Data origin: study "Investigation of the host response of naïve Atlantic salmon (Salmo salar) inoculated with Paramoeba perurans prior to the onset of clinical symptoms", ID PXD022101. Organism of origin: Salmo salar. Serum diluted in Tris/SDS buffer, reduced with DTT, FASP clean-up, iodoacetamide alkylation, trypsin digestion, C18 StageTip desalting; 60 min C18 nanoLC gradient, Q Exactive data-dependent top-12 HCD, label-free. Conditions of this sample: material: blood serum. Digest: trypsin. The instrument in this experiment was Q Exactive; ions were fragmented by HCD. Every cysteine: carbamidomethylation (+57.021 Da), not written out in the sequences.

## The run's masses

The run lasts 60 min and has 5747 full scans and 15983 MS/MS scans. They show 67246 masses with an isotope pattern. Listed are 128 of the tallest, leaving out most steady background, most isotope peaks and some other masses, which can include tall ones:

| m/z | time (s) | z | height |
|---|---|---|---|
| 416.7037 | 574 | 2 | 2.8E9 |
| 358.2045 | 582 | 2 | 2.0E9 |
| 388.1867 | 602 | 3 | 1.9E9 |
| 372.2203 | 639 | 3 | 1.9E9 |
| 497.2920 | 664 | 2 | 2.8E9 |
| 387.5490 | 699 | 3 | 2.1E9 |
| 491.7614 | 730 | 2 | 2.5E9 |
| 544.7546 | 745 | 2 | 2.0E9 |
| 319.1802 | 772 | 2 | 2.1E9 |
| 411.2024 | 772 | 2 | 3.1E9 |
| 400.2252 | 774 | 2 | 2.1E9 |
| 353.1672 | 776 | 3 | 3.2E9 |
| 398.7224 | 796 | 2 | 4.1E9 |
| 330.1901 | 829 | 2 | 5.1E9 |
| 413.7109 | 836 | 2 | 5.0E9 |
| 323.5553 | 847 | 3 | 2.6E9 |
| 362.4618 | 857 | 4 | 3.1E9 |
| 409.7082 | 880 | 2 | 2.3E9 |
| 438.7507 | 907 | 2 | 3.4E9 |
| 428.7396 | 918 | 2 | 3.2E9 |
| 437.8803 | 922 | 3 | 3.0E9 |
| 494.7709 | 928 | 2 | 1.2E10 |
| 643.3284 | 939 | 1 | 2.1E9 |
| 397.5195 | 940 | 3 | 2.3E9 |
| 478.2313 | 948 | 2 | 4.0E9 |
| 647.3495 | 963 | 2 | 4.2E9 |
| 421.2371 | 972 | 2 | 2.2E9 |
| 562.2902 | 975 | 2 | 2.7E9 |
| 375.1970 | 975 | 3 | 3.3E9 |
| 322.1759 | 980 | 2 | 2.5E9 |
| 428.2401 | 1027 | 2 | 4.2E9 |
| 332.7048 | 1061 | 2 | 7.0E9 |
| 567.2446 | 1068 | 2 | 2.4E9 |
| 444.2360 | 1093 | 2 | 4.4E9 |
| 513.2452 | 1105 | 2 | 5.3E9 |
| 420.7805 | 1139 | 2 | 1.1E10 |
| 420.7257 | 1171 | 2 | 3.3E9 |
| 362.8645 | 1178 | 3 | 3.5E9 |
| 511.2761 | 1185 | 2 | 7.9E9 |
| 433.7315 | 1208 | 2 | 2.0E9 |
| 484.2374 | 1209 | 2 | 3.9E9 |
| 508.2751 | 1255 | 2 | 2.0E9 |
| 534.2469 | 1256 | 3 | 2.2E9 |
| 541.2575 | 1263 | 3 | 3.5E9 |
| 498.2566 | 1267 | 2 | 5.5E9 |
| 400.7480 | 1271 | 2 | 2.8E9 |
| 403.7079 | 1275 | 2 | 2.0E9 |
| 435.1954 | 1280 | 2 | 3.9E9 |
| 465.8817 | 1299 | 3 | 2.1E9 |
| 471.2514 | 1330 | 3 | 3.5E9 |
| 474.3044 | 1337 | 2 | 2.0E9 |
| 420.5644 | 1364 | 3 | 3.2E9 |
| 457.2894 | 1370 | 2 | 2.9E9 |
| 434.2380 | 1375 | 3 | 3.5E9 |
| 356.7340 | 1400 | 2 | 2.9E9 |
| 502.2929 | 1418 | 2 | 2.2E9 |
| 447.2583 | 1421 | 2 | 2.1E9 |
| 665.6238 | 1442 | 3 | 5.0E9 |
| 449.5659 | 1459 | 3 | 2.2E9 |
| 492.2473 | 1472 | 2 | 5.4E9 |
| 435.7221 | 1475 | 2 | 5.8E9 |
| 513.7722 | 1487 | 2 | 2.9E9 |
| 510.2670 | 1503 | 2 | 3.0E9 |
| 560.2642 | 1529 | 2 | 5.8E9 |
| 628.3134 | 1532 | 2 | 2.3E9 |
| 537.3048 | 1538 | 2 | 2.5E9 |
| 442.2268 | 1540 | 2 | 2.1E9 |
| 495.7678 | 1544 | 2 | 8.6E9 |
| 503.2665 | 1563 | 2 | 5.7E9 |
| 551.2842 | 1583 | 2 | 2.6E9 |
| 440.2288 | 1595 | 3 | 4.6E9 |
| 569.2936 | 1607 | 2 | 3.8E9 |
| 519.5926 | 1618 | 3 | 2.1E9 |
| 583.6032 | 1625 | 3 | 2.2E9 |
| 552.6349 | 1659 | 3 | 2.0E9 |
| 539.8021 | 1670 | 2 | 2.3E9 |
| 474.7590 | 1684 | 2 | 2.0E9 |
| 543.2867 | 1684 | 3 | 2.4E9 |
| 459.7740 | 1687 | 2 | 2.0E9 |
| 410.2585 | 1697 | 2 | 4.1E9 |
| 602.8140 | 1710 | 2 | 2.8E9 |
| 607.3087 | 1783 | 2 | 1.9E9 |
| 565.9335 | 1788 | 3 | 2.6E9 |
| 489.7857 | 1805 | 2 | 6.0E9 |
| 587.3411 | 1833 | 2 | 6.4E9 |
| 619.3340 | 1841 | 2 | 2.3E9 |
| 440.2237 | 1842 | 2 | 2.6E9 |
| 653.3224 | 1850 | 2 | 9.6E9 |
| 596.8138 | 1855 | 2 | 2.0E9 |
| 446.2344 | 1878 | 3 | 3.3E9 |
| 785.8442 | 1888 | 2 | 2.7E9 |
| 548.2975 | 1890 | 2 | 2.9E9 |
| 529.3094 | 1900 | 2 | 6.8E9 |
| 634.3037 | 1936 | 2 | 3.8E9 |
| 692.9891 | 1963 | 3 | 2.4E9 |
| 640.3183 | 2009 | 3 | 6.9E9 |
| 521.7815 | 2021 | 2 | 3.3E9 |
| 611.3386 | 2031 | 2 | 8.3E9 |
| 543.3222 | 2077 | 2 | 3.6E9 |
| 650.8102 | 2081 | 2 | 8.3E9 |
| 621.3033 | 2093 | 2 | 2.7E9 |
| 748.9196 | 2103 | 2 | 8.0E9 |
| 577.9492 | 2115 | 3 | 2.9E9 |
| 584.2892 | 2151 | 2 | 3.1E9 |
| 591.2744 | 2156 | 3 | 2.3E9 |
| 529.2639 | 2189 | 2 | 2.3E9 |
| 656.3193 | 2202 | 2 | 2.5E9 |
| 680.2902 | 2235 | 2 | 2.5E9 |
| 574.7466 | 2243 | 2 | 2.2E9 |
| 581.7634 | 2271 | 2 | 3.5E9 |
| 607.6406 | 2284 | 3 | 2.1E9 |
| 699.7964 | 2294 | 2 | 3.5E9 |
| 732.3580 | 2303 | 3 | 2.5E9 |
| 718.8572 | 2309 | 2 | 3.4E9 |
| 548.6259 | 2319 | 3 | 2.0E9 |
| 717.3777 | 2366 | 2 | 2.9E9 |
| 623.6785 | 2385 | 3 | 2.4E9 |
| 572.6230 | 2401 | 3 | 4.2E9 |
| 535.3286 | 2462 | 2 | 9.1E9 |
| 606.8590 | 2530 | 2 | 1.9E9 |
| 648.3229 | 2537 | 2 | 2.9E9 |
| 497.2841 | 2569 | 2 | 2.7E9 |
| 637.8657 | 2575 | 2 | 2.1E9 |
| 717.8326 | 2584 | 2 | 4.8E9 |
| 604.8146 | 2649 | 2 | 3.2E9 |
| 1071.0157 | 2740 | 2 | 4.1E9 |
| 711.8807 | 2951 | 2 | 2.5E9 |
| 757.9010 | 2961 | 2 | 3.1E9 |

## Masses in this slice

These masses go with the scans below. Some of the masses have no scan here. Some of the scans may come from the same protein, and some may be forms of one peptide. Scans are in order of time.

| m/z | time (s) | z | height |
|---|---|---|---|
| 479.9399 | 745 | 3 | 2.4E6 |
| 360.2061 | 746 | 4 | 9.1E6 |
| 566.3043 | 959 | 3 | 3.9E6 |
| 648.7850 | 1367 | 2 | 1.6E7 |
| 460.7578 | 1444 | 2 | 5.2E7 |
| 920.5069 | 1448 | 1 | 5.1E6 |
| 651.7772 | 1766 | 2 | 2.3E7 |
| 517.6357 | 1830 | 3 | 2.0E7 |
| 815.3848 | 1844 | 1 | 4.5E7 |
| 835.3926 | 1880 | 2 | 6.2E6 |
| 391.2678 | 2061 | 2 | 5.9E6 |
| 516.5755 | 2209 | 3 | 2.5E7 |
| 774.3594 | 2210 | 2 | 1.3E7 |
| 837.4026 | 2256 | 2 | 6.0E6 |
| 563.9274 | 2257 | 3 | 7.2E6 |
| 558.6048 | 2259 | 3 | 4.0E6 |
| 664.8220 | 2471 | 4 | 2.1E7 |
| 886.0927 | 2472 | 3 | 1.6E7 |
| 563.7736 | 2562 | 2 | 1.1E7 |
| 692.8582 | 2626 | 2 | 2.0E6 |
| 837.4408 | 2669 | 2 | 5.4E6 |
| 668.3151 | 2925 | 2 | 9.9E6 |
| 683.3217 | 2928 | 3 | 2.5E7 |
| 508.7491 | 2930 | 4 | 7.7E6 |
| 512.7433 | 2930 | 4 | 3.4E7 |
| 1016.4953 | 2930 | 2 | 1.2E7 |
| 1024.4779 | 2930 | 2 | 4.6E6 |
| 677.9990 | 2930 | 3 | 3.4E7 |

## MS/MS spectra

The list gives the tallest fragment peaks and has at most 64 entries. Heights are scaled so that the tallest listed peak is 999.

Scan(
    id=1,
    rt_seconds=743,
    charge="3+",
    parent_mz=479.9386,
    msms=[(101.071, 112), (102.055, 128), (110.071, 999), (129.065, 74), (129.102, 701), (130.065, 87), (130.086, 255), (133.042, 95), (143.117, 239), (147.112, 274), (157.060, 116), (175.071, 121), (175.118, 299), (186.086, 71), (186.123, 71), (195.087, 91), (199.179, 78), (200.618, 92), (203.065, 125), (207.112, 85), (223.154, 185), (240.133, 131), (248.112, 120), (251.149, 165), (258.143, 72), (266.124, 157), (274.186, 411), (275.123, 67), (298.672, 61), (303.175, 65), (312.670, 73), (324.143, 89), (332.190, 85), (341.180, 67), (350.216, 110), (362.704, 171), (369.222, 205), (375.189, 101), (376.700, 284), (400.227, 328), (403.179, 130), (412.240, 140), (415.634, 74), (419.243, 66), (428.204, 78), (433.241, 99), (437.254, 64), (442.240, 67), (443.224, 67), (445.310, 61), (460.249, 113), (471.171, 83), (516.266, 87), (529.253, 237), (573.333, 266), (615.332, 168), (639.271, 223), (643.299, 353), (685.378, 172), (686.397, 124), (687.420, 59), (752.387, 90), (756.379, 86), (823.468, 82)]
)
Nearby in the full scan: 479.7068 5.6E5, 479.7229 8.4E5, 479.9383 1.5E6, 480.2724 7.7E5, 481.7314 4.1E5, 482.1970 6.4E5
Annotation: {"101.071": "a2", "110.071": "H immonium", "129.065": "b2", "129.102": "y1-H2O", "130.086": "y1-NH3", "147.112": "y1", "248.112": "b3-H2O", "258.143": "y2-NH3", "266.124": "b3", "332.190": "y3", "350.216": "internal HIV", "375.189": "a4", "376.700": "b7^2+", "403.179": "b4", "412.240": "y7^2+", "433.241": "b8^2+", "437.254": "y11^3+", "442.240": "y4-H2O", "443.224": "y4-NH3", "460.249": "y4", "516.266": "b5", "573.333": "y5", "615.332": "b6", "752.387": "b7", "823.468": "y7"}
Best hit: AGHHIVHIIQGQK 0.99

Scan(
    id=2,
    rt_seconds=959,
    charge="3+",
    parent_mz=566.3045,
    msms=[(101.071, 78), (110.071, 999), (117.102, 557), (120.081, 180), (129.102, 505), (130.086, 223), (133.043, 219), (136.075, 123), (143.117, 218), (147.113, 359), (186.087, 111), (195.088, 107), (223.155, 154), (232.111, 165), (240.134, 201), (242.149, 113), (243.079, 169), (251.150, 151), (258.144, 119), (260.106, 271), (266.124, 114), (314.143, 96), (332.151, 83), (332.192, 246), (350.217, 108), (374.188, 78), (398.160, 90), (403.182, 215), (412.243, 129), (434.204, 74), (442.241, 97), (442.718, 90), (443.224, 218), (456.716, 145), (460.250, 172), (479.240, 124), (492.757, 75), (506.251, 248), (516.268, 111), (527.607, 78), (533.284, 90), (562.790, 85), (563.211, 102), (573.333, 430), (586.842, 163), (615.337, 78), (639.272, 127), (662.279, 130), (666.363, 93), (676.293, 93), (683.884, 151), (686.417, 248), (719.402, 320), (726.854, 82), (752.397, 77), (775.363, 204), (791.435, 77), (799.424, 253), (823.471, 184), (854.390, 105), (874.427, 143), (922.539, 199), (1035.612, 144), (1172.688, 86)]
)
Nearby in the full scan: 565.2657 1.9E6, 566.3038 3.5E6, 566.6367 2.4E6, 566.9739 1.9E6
Against scan 1, this peptide measures about 259.10 Da heavier. Shared peaks include that scan's y1, y3, y4, y5, y7 and y7^2+. Shifted by that mass, divided by the ion's charge: that scan's b4 to 662.279 (b6 here), b5 to 775.363 (b7 here), b6 to 874.427 (b8 here), b7^2+ to 506.251 (b9^2+ here), b8^2+ to 562.790 (b10^2+ here).
Annotation: {"101.071": "Q immonium", "110.071": "H immonium", "129.102": "y1-H2O", "130.086": "y1-NH3", "133.043": "C(cam) immonium", "147.113": "y1", "186.087": "internal QG", "195.088": "internal GH", "223.155": "internal HI-CO", "232.111": "a2", "242.149": "internal IQ", "251.150": "internal HI", "258.144": "y2-NH3", "260.106": "b2", "266.124": "internal AGH", "314.143": "internal QGQ", "332.192": "y3", "350.217": "internal HIV", "403.182": "internal AGHH", "412.243": "y7^2+", "442.241": "y4-H2O", "443.224": "y4-NH3", "460.250": "y4", "506.251": "b9^2+", "533.284": "y14^3+", "562.790": "b10^2+", "573.333": "y5", "586.842": "y10^2+", "662.279": "b6", "683.884": "y12^2+", "686.417": "y6", "719.402": "y13^2+", "775.363": "b7", "799.424": "y14^2+", "823.471": "y7", "874.427": "b8", "922.539": "y8", "1035.612": "y9", "1172.688": "y10"}
Best hit: VCAGHHIVHIIQGQK 0.99

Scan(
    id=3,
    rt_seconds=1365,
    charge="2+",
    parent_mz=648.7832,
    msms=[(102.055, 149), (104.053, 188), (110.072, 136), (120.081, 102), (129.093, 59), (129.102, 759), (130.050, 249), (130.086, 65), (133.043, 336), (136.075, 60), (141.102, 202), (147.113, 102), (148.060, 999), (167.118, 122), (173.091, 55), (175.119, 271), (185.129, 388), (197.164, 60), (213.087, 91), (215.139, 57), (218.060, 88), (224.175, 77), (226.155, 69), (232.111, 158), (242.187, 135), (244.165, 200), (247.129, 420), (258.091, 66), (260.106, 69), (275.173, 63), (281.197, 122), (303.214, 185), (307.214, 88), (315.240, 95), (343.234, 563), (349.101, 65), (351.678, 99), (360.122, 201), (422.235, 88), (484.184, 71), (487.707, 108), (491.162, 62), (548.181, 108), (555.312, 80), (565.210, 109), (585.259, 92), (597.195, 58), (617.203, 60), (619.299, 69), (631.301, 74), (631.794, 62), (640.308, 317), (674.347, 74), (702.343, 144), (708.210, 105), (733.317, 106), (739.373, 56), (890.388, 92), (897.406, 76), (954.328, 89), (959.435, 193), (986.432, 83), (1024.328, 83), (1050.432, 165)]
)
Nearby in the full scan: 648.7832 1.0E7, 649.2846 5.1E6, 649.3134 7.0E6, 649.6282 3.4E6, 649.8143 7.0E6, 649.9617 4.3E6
Annotation: {"102.055": "E immonium", "104.053": "M immonium", "130.050": "y1-H2O", "133.043": "C(cam) immonium", "148.060": "y1", "224.175": "b2-H2O", "242.187": "b2", "247.129": "y2", "315.240": "a3", "343.234": "b3", "349.101": "internal MGC", "351.678": "b6^2+", "360.122": "internal PDM[Oxidation]", "491.162": "internal PDM[Oxidation]M", "548.181": "internal PDM[Oxidation]MG", "555.312": "b5", "702.343": "b6", "708.210": "internal PDM[Oxidation]MGC", "954.328": "y8", "1050.432": "b9"}
Best hit: KITPDM[Oxidation]MGCVE 0.98

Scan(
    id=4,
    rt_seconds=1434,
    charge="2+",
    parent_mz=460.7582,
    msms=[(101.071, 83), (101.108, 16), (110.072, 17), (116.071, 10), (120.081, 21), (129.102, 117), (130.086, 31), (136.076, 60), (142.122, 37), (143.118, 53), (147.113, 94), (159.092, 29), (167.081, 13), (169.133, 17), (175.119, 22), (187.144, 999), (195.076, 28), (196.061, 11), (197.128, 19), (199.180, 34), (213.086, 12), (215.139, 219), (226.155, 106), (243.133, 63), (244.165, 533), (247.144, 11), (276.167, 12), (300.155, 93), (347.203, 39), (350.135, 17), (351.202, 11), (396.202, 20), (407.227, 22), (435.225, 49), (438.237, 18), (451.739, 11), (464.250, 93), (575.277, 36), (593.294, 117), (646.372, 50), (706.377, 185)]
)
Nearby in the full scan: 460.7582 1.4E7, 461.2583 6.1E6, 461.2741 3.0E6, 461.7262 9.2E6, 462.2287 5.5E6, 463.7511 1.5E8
Annotation: {"101.108": "K immonium", "129.102": "y1-H2O", "130.086": "y1-NH3", "136.076": "Y immonium", "147.113": "y1", "187.144": "a2", "197.128": "b2-H2O", "215.139": "b2", "226.155": "y2-H2O", "243.133": "internal IE", "244.165": "y2", "300.155": "internal IEG", "350.135": "internal EGY", "407.227": "y3", "464.250": "y4", "575.277": "y5-H2O", "593.294": "y5", "706.377": "y6"}
Best hit: TLIEGYPK 0.99

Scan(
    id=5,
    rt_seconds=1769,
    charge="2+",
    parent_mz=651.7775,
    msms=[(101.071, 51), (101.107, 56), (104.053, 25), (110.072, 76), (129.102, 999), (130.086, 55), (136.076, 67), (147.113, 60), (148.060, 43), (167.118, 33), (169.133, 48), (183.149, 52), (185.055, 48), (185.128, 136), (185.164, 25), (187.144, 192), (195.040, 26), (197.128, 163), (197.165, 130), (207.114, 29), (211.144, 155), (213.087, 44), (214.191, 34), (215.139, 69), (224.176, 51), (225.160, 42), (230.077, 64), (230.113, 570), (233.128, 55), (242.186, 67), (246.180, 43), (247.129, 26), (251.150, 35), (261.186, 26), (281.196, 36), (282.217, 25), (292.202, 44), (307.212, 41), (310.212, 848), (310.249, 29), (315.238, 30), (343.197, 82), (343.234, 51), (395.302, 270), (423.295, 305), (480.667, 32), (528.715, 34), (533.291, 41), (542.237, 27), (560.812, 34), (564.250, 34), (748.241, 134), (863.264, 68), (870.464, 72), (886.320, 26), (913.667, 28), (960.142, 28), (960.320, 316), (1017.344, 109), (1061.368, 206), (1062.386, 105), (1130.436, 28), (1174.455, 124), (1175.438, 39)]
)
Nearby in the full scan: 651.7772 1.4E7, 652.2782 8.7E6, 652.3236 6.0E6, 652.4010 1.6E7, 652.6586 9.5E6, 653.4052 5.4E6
Relative to scan 3, this peptide measures about 5.99 Da heavier. Shared peaks include that scan's b2, b3, y1 and y2. Shifted by that mass: that scan's y8 to 960.320.
Annotation: {"101.107": "a1", "104.053": "M immonium", "148.060": "y1", "214.191": "a2", "224.176": "b2-H2O", "225.160": "b2-NH3", "242.186": "b2", "247.129": "y2", "315.238": "a3", "343.234": "b3", "528.715": "b9^2+", "863.264": "y7", "960.320": "y8", "1061.368": "y9", "1174.455": "y10"}
Best hit: KITPDMMGCVE with a sodium ion in place of a proton (+21.982 Da) (unlocalised) 0.90

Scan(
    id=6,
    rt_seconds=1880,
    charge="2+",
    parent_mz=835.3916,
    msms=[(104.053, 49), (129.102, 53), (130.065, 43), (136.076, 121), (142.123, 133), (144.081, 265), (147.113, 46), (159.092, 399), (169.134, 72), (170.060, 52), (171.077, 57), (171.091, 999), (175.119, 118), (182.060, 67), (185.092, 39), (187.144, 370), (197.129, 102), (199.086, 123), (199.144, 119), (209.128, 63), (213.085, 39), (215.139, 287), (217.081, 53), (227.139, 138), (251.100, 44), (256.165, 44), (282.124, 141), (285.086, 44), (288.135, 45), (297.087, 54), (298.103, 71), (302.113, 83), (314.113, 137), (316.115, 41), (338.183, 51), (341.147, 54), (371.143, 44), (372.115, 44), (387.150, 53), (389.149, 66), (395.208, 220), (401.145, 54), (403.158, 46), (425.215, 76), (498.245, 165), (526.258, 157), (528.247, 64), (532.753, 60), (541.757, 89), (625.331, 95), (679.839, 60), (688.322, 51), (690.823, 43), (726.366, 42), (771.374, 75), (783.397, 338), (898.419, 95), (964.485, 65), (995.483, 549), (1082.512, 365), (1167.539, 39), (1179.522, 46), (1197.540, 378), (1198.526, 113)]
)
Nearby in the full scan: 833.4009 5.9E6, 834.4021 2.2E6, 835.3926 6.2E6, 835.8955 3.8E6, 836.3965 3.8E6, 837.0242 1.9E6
Annotation: no assignments
Best hit: no reliable match

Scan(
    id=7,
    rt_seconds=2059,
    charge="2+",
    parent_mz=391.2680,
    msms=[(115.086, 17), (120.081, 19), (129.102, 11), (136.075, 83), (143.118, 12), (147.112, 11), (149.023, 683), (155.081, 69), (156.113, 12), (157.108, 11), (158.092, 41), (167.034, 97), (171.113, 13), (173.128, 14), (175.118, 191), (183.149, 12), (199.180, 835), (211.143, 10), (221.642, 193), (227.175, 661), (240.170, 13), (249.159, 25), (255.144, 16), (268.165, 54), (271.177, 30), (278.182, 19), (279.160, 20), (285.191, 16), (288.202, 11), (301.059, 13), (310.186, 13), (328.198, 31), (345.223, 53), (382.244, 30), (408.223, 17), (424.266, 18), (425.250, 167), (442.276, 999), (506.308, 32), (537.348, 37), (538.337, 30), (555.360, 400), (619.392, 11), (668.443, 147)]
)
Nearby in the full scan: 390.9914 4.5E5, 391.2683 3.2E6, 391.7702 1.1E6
Annotation: {"143.118": "internal GI-CO", "155.081": "internal PG", "157.108": "y1-H2O", "158.092": "y1-NH3", "171.113": "internal GI", "175.118": "y1", "183.149": "internal IP-CO", "199.180": "a2", "211.143": "internal IP", "221.642": "y4^2+", "227.175": "b2", "268.165": "internal IPG", "271.177": "y2-NH3", "278.182": "y5^2+", "288.202": "y2", "328.198": "y3-NH3", "345.223": "y3", "424.266": "y4-H2O", "425.250": "y4-NH3", "442.276": "y4", "538.337": "y5-NH3", "555.360": "y5", "668.443": "y6"}
Best hit: ILIPGIR 0.95

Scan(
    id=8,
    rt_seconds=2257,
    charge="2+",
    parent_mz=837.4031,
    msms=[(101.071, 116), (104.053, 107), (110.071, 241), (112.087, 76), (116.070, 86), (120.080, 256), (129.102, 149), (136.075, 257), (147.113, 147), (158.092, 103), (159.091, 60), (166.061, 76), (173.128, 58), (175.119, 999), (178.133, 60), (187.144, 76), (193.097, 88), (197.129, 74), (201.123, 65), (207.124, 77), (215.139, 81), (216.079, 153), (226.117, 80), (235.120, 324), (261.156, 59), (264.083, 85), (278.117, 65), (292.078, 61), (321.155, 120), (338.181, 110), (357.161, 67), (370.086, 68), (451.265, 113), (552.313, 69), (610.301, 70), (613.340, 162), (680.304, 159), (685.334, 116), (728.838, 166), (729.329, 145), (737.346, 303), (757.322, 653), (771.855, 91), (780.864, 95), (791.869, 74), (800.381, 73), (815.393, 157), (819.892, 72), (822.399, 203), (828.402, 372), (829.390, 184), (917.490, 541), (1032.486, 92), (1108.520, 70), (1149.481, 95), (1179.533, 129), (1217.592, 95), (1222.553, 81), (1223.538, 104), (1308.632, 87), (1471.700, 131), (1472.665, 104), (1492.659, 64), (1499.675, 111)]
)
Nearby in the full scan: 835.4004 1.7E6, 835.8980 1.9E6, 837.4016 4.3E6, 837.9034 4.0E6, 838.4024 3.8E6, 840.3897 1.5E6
Annotation: {"110.071": "H immonium", "112.087": "R-NH3 immonium", "120.080": "F immonium", "136.075": "Y immonium", "158.092": "y1-NH3", "173.128": "a2", "175.119": "y1", "187.144": "internal TL-CO", "197.129": "internal TL-H2O", "201.123": "b2", "207.124": "internal PH-CO", "215.139": "internal TL", "235.120": "internal PH", "321.155": "y2-NH3", "338.181": "y2", "451.265": "y3", "552.313": "y4", "680.304": "y11-NH3^2+", "728.838": "y12-NH3^2+", "729.329": "a7", "737.346": "y12^2+", "757.322": "b7", "771.855": "y13-H2O^2+", "780.864": "y13^2+", "828.402": "precursor-H2O^2+", "917.490": "y7", "1222.553": "y10-NH3", "1223.538": "b11"}
Best hit: LSPHNADFAFTLYR with a sodium ion in place of a proton (+21.982 Da) (unlocalised) 0.90

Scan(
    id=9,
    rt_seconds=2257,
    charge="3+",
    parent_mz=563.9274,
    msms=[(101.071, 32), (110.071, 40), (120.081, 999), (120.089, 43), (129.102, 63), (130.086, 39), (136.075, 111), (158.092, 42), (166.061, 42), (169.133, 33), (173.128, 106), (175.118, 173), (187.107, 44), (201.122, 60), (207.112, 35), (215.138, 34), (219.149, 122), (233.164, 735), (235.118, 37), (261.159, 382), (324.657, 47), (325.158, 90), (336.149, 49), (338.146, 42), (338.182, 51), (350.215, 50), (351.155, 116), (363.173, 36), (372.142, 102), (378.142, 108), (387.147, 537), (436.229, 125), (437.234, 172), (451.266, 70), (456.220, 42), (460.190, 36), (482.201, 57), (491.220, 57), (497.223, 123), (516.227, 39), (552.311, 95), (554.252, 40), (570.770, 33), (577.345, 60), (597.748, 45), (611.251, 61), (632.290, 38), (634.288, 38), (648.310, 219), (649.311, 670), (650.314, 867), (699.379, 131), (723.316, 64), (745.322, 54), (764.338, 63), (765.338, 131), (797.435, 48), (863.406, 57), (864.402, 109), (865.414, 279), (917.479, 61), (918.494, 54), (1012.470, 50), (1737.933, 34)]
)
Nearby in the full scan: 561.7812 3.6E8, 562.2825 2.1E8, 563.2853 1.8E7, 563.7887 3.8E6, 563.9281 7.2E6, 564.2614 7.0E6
Relative to scan 8, the neutral mass is about 15.97 Da heavier. Shared peaks include scan 8's b2, y1, y2, y3, y4 and y7. Shifted by that mass, divided by the ion's charge: that scan's y12^2+ to 745.322.
Annotation: {"110.071": "H immonium", "120.081": "F immonium", "136.075": "Y immonium", "158.092": "y1-NH3", "173.128": "a2", "175.118": "y1", "201.122": "b2", "338.182": "y2", "378.142": "b7-H2O^2+", "387.147": "b7^2+", "451.266": "y3", "497.223": "y12^3+", "552.311": "y4", "611.251": "b11-H2O^2+", "699.379": "y5", "745.322": "y12^2+", "917.479": "y7"}
Best hit: LSPHNADFAFTLYR with a calcium ion in place of two protons (+37.947 Da) (unlocalised) 0.90

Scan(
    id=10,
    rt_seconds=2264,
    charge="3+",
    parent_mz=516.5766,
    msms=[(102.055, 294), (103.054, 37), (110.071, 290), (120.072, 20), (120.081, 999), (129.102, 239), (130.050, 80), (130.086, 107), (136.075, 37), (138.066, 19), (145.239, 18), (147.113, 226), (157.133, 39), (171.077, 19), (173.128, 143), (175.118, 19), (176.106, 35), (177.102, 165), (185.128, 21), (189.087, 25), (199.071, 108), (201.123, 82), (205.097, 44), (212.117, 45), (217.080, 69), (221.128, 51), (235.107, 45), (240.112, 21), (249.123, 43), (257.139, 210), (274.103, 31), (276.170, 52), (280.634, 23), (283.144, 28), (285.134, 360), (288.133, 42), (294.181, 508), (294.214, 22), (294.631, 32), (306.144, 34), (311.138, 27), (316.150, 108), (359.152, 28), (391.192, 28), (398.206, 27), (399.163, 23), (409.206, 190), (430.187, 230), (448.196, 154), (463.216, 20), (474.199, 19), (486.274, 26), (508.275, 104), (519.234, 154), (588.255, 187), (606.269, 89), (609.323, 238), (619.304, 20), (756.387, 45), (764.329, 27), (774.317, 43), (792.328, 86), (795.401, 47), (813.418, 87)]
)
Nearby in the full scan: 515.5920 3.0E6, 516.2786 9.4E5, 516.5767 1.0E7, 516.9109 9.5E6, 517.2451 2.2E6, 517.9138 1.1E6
Annotation: {"102.055": "E immonium", "110.071": "H immonium", "120.081": "F immonium", "129.102": "y1-H2O", "130.086": "y1-NH3", "136.075": "Y immonium", "147.113": "y1", "173.128": "internal TV-CO", "177.102": "internal GF-CO", "189.087": "internal SE-CO", "199.071": "internal SE-H2O", "201.123": "internal TV", "205.097": "internal GF", "217.080": "internal SE", "221.128": "internal FT-CO", "235.107": "internal YA", "249.123": "internal FT", "257.139": "a2", "274.103": "internal SEG", "276.170": "y2-H2O", "283.144": "internal FY-CO", "285.134": "b2", "288.133": "internal GFT-H2O", "294.181": "y2", "294.631": "b5-H2O^2+", "306.144": "internal GFT", "311.138": "internal FY", "316.150": "internal TVD", "359.152": "b6-H2O^2+", "391.192": "y3-H2O", "398.206": "y7-H2O^2+", "409.206": "y3", "430.187": "b3-H2O", "448.196": "b3", "463.216": "y8-NH3^2+", "508.275": "y4", "519.234": "b4", "588.255": "b5-H2O", "606.269": "b5", "609.323": "y5", "756.387": "y6", "764.329": "a7", "774.317": "b7-H2O", "792.328": "b7", "795.401": "y7-H2O", "813.418": "y7"}
Best hit: HFYASEGFTVDFK 0.99

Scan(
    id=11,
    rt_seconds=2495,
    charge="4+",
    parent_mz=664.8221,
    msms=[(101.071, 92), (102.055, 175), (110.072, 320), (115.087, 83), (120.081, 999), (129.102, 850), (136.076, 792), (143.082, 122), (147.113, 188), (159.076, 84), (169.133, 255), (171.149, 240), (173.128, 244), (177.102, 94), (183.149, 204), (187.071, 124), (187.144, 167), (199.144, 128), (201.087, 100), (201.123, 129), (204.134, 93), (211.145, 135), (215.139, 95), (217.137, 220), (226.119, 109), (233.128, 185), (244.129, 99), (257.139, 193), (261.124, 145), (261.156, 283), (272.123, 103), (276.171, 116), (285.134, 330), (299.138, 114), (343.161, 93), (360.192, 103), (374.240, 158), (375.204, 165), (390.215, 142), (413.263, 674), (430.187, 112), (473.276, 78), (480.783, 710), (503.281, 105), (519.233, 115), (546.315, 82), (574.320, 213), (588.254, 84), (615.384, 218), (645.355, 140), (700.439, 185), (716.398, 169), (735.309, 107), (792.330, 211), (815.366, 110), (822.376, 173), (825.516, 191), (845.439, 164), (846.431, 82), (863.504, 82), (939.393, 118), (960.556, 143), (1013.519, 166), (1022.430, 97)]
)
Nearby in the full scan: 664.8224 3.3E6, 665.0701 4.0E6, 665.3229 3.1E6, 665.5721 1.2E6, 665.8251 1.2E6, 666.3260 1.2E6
Against scan 10, this peptide measures about 1108.55 Da heavier. The peaks in common include scan 10's b2, b4, b7 and y1.
Annotation: {"102.055": "E immonium", "110.072": "H immonium", "115.087": "internal AA-CO", "120.081": "F immonium", "129.102": "y1-H2O", "136.076": "Y immonium", "143.082": "internal AA", "147.113": "y1", "159.076": "internal AS", "173.128": "internal TV-CO", "187.071": "internal EG", "201.087": "internal AE", "201.123": "internal TV", "244.129": "y2-NH3", "257.139": "a2", "261.156": "y2", "272.123": "internal AEA", "276.171": "internal FK", "285.134": "b2", "343.161": "internal AEAA", "374.240": "y3", "390.215": "internal FKN", "430.187": "b3-H2O", "503.281": "y4", "519.233": "b4", "574.320": "y5", "588.254": "b5-H2O", "645.355": "y6", "716.398": "y7", "735.309": "b6", "792.330": "b7", "822.376": "b14^2+", "845.439": "y8", "939.393": "b8", "1013.519": "y10", "1022.430": "b9-H2O"}
Best hit: HFYASEGFTVDFKNPAEAAAEINK 0.99

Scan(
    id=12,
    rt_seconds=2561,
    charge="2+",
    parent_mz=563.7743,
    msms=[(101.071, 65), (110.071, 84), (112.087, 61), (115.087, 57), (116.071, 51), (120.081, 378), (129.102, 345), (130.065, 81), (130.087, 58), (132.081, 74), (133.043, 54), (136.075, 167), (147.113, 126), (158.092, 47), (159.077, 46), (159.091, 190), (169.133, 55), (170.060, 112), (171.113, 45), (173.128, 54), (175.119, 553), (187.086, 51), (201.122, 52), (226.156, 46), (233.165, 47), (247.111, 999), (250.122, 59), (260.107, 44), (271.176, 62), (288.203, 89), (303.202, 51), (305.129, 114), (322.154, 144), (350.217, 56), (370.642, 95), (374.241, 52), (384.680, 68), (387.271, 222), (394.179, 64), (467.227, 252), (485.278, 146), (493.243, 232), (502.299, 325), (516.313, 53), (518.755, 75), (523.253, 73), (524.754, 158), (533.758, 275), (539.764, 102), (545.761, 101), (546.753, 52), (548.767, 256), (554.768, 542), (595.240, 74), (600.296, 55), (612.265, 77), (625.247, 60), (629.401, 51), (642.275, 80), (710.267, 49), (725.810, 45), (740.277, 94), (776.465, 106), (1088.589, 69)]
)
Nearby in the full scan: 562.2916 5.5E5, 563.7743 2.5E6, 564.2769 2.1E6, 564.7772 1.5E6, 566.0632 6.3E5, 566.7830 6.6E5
Annotation: no assignments
Best hit: none found

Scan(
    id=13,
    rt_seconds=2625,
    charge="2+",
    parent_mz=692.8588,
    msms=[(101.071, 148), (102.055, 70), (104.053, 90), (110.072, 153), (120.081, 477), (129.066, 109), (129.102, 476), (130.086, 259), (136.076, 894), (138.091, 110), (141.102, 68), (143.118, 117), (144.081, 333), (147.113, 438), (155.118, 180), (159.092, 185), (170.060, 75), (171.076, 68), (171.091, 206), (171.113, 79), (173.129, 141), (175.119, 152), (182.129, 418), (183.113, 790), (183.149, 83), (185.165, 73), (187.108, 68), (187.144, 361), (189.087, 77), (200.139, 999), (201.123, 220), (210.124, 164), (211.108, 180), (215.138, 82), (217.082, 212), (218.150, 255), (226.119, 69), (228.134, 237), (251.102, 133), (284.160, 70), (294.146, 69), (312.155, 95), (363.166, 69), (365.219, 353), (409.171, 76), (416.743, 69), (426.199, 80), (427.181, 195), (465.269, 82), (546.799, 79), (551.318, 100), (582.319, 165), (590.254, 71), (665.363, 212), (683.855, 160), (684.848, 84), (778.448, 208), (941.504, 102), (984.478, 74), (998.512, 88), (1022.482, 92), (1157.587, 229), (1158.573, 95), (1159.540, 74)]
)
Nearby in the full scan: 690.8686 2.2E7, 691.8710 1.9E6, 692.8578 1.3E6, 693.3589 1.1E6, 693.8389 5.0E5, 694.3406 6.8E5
Annotation: {"101.071": "a1", "120.081": "F immonium", "129.102": "y1-H2O", "130.086": "y1-NH3", "136.076": "Y immonium", "147.113": "y1", "187.108": "internal SV", "189.087": "internal TD-CO", "200.139": "a2", "201.123": "y2-NH3", "210.124": "b2-H2O", "211.108": "b2-NH3", "217.082": "internal TD", "218.150": "y2", "228.134": "b2", "312.155": "b3-NH3", "365.219": "y3", "426.199": "b4-H2O", "427.181": "b4-NH3", "551.318": "y5", "590.254": "b5-NH3", "665.363": "y6", "683.855": "precursor-H2O^2+", "778.448": "y7", "941.504": "y8", "1157.587": "y10"}
Best hit: QVTDYLNSVFAK 0.99

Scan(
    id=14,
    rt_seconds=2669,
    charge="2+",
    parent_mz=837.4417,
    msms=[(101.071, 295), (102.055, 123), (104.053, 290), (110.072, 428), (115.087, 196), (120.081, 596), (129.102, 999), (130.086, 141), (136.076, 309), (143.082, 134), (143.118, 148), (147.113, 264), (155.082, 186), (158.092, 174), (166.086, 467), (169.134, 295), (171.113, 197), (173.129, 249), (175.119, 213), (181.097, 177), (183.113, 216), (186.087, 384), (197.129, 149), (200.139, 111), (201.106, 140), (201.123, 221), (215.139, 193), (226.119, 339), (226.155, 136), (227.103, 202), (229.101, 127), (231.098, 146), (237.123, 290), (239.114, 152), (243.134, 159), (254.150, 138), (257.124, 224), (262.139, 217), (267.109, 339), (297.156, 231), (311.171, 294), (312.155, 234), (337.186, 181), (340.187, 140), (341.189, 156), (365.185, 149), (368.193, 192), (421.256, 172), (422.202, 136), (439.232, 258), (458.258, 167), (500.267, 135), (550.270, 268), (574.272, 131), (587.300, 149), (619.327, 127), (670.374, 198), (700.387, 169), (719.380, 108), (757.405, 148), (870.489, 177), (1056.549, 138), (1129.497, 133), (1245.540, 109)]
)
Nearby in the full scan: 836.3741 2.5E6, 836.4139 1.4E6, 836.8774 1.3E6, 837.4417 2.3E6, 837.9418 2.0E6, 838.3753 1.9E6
Annotation: {"102.055": "E immonium", "120.081": "F immonium", "166.086": "y1", "173.129": "a2", "183.113": "b2-H2O", "201.123": "b2", "237.123": "y2", "254.150": "internal GPV", "257.124": "internal NAA", "311.171": "internal PVN", "368.193": "internal GPVN", "422.202": "y4", "458.258": "b4", "500.267": "b9^2+", "587.300": "b5", "700.387": "b6", "719.380": "b14^2+", "757.405": "b7", "870.489": "b8", "1056.549": "b10"}
Best hit: SLKEELGIEGPVNAAF 0.99

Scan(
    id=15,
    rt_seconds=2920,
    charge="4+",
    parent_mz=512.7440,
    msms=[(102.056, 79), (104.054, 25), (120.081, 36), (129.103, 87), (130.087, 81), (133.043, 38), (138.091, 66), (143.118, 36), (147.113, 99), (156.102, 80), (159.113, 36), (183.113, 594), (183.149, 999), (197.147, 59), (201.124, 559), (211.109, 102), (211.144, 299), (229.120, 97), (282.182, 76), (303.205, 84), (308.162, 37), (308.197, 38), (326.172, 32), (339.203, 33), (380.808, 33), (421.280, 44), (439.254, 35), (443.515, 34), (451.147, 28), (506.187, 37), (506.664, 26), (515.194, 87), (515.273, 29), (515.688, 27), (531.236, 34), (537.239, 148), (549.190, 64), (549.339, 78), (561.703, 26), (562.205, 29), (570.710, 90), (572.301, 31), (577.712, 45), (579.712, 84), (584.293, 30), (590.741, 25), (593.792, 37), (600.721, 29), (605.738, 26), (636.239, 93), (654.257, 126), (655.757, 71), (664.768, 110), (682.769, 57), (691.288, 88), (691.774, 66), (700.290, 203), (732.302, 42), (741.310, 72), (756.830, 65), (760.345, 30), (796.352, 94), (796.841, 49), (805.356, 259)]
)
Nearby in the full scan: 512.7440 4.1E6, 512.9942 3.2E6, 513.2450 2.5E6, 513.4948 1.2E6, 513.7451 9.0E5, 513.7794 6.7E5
Annotation: {"102.056": "a1", "104.054": "M immonium", "129.103": "y1-H2O", "130.087": "y1-NH3", "133.043": "C(cam) immonium", "147.113": "y1", "201.124": "a2", "211.109": "b2-H2O", "229.120": "b2", "282.182": "internal PIA", "303.205": "y3", "308.162": "b3-H2O", "308.197": "internal PLP", "326.172": "b3", "339.203": "internal PIAG", "421.280": "internal PLPI", "439.254": "b4", "515.273": "y5", "549.339": "internal PLPIAG", "570.710": "y11-H2O^2+", "572.301": "y6", "579.712": "y11^2+", "655.757": "y13-H2O^2+", "664.768": "y13^2+", "691.288": "y14-H2O^2+", "691.774": "y14-NH3^2+", "700.290": "y14^2+", "756.830": "y15^2+", "796.352": "y16-H2O^2+", "796.841": "y16-NH3^2+", "805.356": "y16^2+"}
Best hit: EVPLPIAGIEAGMCGPDGVK, carrying a potassium ion in place of a proton (+37.956 Da) at an undetermined site 0.90

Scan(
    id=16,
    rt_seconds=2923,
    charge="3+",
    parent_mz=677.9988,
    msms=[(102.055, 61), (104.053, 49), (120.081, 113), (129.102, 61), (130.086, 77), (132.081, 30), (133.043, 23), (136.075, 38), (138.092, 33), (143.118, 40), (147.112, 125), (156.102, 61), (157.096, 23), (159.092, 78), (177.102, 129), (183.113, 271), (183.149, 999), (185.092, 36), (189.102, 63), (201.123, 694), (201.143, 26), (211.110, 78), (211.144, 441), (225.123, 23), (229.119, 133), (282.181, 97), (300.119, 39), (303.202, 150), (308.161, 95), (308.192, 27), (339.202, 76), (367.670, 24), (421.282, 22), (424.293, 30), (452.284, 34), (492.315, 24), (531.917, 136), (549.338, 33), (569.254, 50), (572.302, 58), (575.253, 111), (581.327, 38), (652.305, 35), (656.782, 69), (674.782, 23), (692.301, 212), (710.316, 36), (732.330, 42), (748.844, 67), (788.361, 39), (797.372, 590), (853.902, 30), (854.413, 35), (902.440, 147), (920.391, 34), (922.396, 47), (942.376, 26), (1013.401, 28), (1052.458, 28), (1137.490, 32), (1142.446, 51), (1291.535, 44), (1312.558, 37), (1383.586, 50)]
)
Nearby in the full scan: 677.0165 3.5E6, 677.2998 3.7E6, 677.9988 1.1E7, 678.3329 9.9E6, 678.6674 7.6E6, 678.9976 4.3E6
Compared with scan 15, the neutral mass is about 15.97 Da lighter. Recurring here: scan 15's b2, y1, y3 and y6. Moved by the same mass, divided by the ion's charge: scan 15's y13^2+ to 656.782, y14^2+ to 692.301, y15^2+ to 748.844, y16^2+ to 797.372.
Annotation: {"102.055": "a1", "104.053": "M immonium", "129.102": "y1-H2O", "130.086": "y1-NH3", "133.043": "C(cam) immonium", "147.112": "y1", "157.096": "internal GV", "183.149": "internal PL-CO", "201.123": "a2", "211.110": "b2-H2O", "211.144": "internal PL", "229.119": "b2", "282.181": "internal PIA", "303.202": "y3", "308.161": "b3-H2O", "339.202": "internal PIAG", "421.282": "internal PLPI", "452.284": "internal PIAGI", "492.315": "internal PLPIA", "549.338": "internal PLPIAG", "572.302": "y6", "656.782": "y13^2+", "692.301": "y14^2+", "732.330": "y7", "748.844": "y15^2+", "788.361": "y16-H2O^2+", "797.372": "y16^2+", "853.902": "y17^2+", "902.440": "y18^2+", "920.391": "y9", "1142.446": "y11", "1312.558": "y13", "1383.586": "y14"}
Best hit: EVPLPIAGIEAGMCGPDGVK + a sodium ion in place of a proton (+21.982 Da) (site open) 0.90

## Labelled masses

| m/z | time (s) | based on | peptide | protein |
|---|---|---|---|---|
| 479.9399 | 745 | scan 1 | AGHHIVHIIQGQK | hpxb |
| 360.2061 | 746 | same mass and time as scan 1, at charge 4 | AGHHIVHIIQGQK | hpxb |
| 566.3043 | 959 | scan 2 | VCAGHHIVHIIQGQK | hpxb |
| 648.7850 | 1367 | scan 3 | KITPDM[Oxidation]MGCVE | hpxb |
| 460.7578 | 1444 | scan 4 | TLIEGYPK | hpxb |
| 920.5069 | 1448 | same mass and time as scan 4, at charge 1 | TLIEGYPK | hpxb |
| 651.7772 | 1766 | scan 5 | KITPDMMGCVE + a sodium ion in place of a proton (+21.982 Da) (site open) | hpxb |
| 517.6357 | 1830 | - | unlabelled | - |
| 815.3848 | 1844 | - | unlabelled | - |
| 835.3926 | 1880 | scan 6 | unlabelled | - |
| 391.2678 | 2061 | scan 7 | ILIPGIR | Cytosolic non-specific dipeptidase (A0A1S3RX09) |
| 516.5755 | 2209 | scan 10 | HFYASEGFTVDFK | Alpha-1-antitrypsin homolog (A0A1S3SAE4) |
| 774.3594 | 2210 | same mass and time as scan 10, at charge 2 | HFYASEGFTVDFK | Alpha-1-antitrypsin homolog (A0A1S3SAE4) |
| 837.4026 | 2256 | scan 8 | LSPHNADFAFTLYR and a sodium ion in place of a proton (+21.982 Da), position not fixed by the fragments | Alpha-1-antitrypsin homolog (A0A1S3SAE4) |
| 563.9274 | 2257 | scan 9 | LSPHNADFAFTLYR and a calcium ion in place of two protons (+37.947 Da), position not fixed by the fragments | Alpha-1-antitrypsin homolog (A0A1S3SAE4) |
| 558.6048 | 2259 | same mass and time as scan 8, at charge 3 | LSPHNADFAFTLYR and a sodium ion in place of a proton (+21.982 Da), position not fixed by the fragments | Alpha-1-antitrypsin homolog (A0A1S3SAE4) |
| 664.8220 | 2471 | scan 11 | HFYASEGFTVDFKNPAEAAAEINK | Alpha-1-antitrypsin homolog (A0A1S3SAE4) |
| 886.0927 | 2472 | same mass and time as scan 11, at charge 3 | HFYASEGFTVDFKNPAEAAAEINK | Alpha-1-antitrypsin homolog (A0A1S3SAE4) |
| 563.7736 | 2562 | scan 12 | unlabelled | - |
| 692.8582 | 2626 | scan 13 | QVTDYLNSVFAK | a variant or close relative of Cytosolic non-specific dipeptidase (A0A1S3RX09) |
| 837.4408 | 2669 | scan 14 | SLKEELGIEGPVNAAF | hpxb |
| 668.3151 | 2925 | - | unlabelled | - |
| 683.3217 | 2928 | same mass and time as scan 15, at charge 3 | EVPLPIAGIEAGMCGPDGVK + a potassium ion in place of a proton (+37.956 Da) (site open) | hpxb |
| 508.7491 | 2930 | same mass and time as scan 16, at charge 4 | EVPLPIAGIEAGMCGPDGVK, carrying a sodium ion in place of a proton (+21.982 Da) at an undetermined site | hpxb |
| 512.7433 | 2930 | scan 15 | EVPLPIAGIEAGMCGPDGVK, carrying a potassium ion in place of a proton (+37.956 Da) at an undetermined site | hpxb |
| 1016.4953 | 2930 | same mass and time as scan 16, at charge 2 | EVPLPIAGIEAGMCGPDGVK with a sodium ion in place of a proton (+21.982 Da); the site is not settled | hpxb |
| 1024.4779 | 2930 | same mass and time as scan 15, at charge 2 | EVPLPIAGIEAGMCGPDGVK and a potassium ion in place of a proton (+37.956 Da), position not fixed by the fragments | hpxb |
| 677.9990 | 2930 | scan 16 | EVPLPIAGIEAGMCGPDGVK, carrying a sodium ion in place of a proton (+21.982 Da) at an undetermined site | hpxb |

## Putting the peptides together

- Scans 1, 2, 3, 4, 5, 14, 15 and 16: 6 peptides of Hemopexin (hpxb, A0A1S3MVQ2). These scans cover residues 330-368, 384-403 and 430-440 of its 440 residues.
- Scans 7 and 13: 2 peptides of Cytosolic non-specific dipeptidase (LOC106605538, A0A1S3RX09) or of its close relatives.
- Scans 8, 9, 10 and 11: 3 peptides of Alpha-1-antitrypsin homolog (LOC106608112, A0A1S3SAE4). These scans cover residues 59-72 and 168-191 of its 426 residues.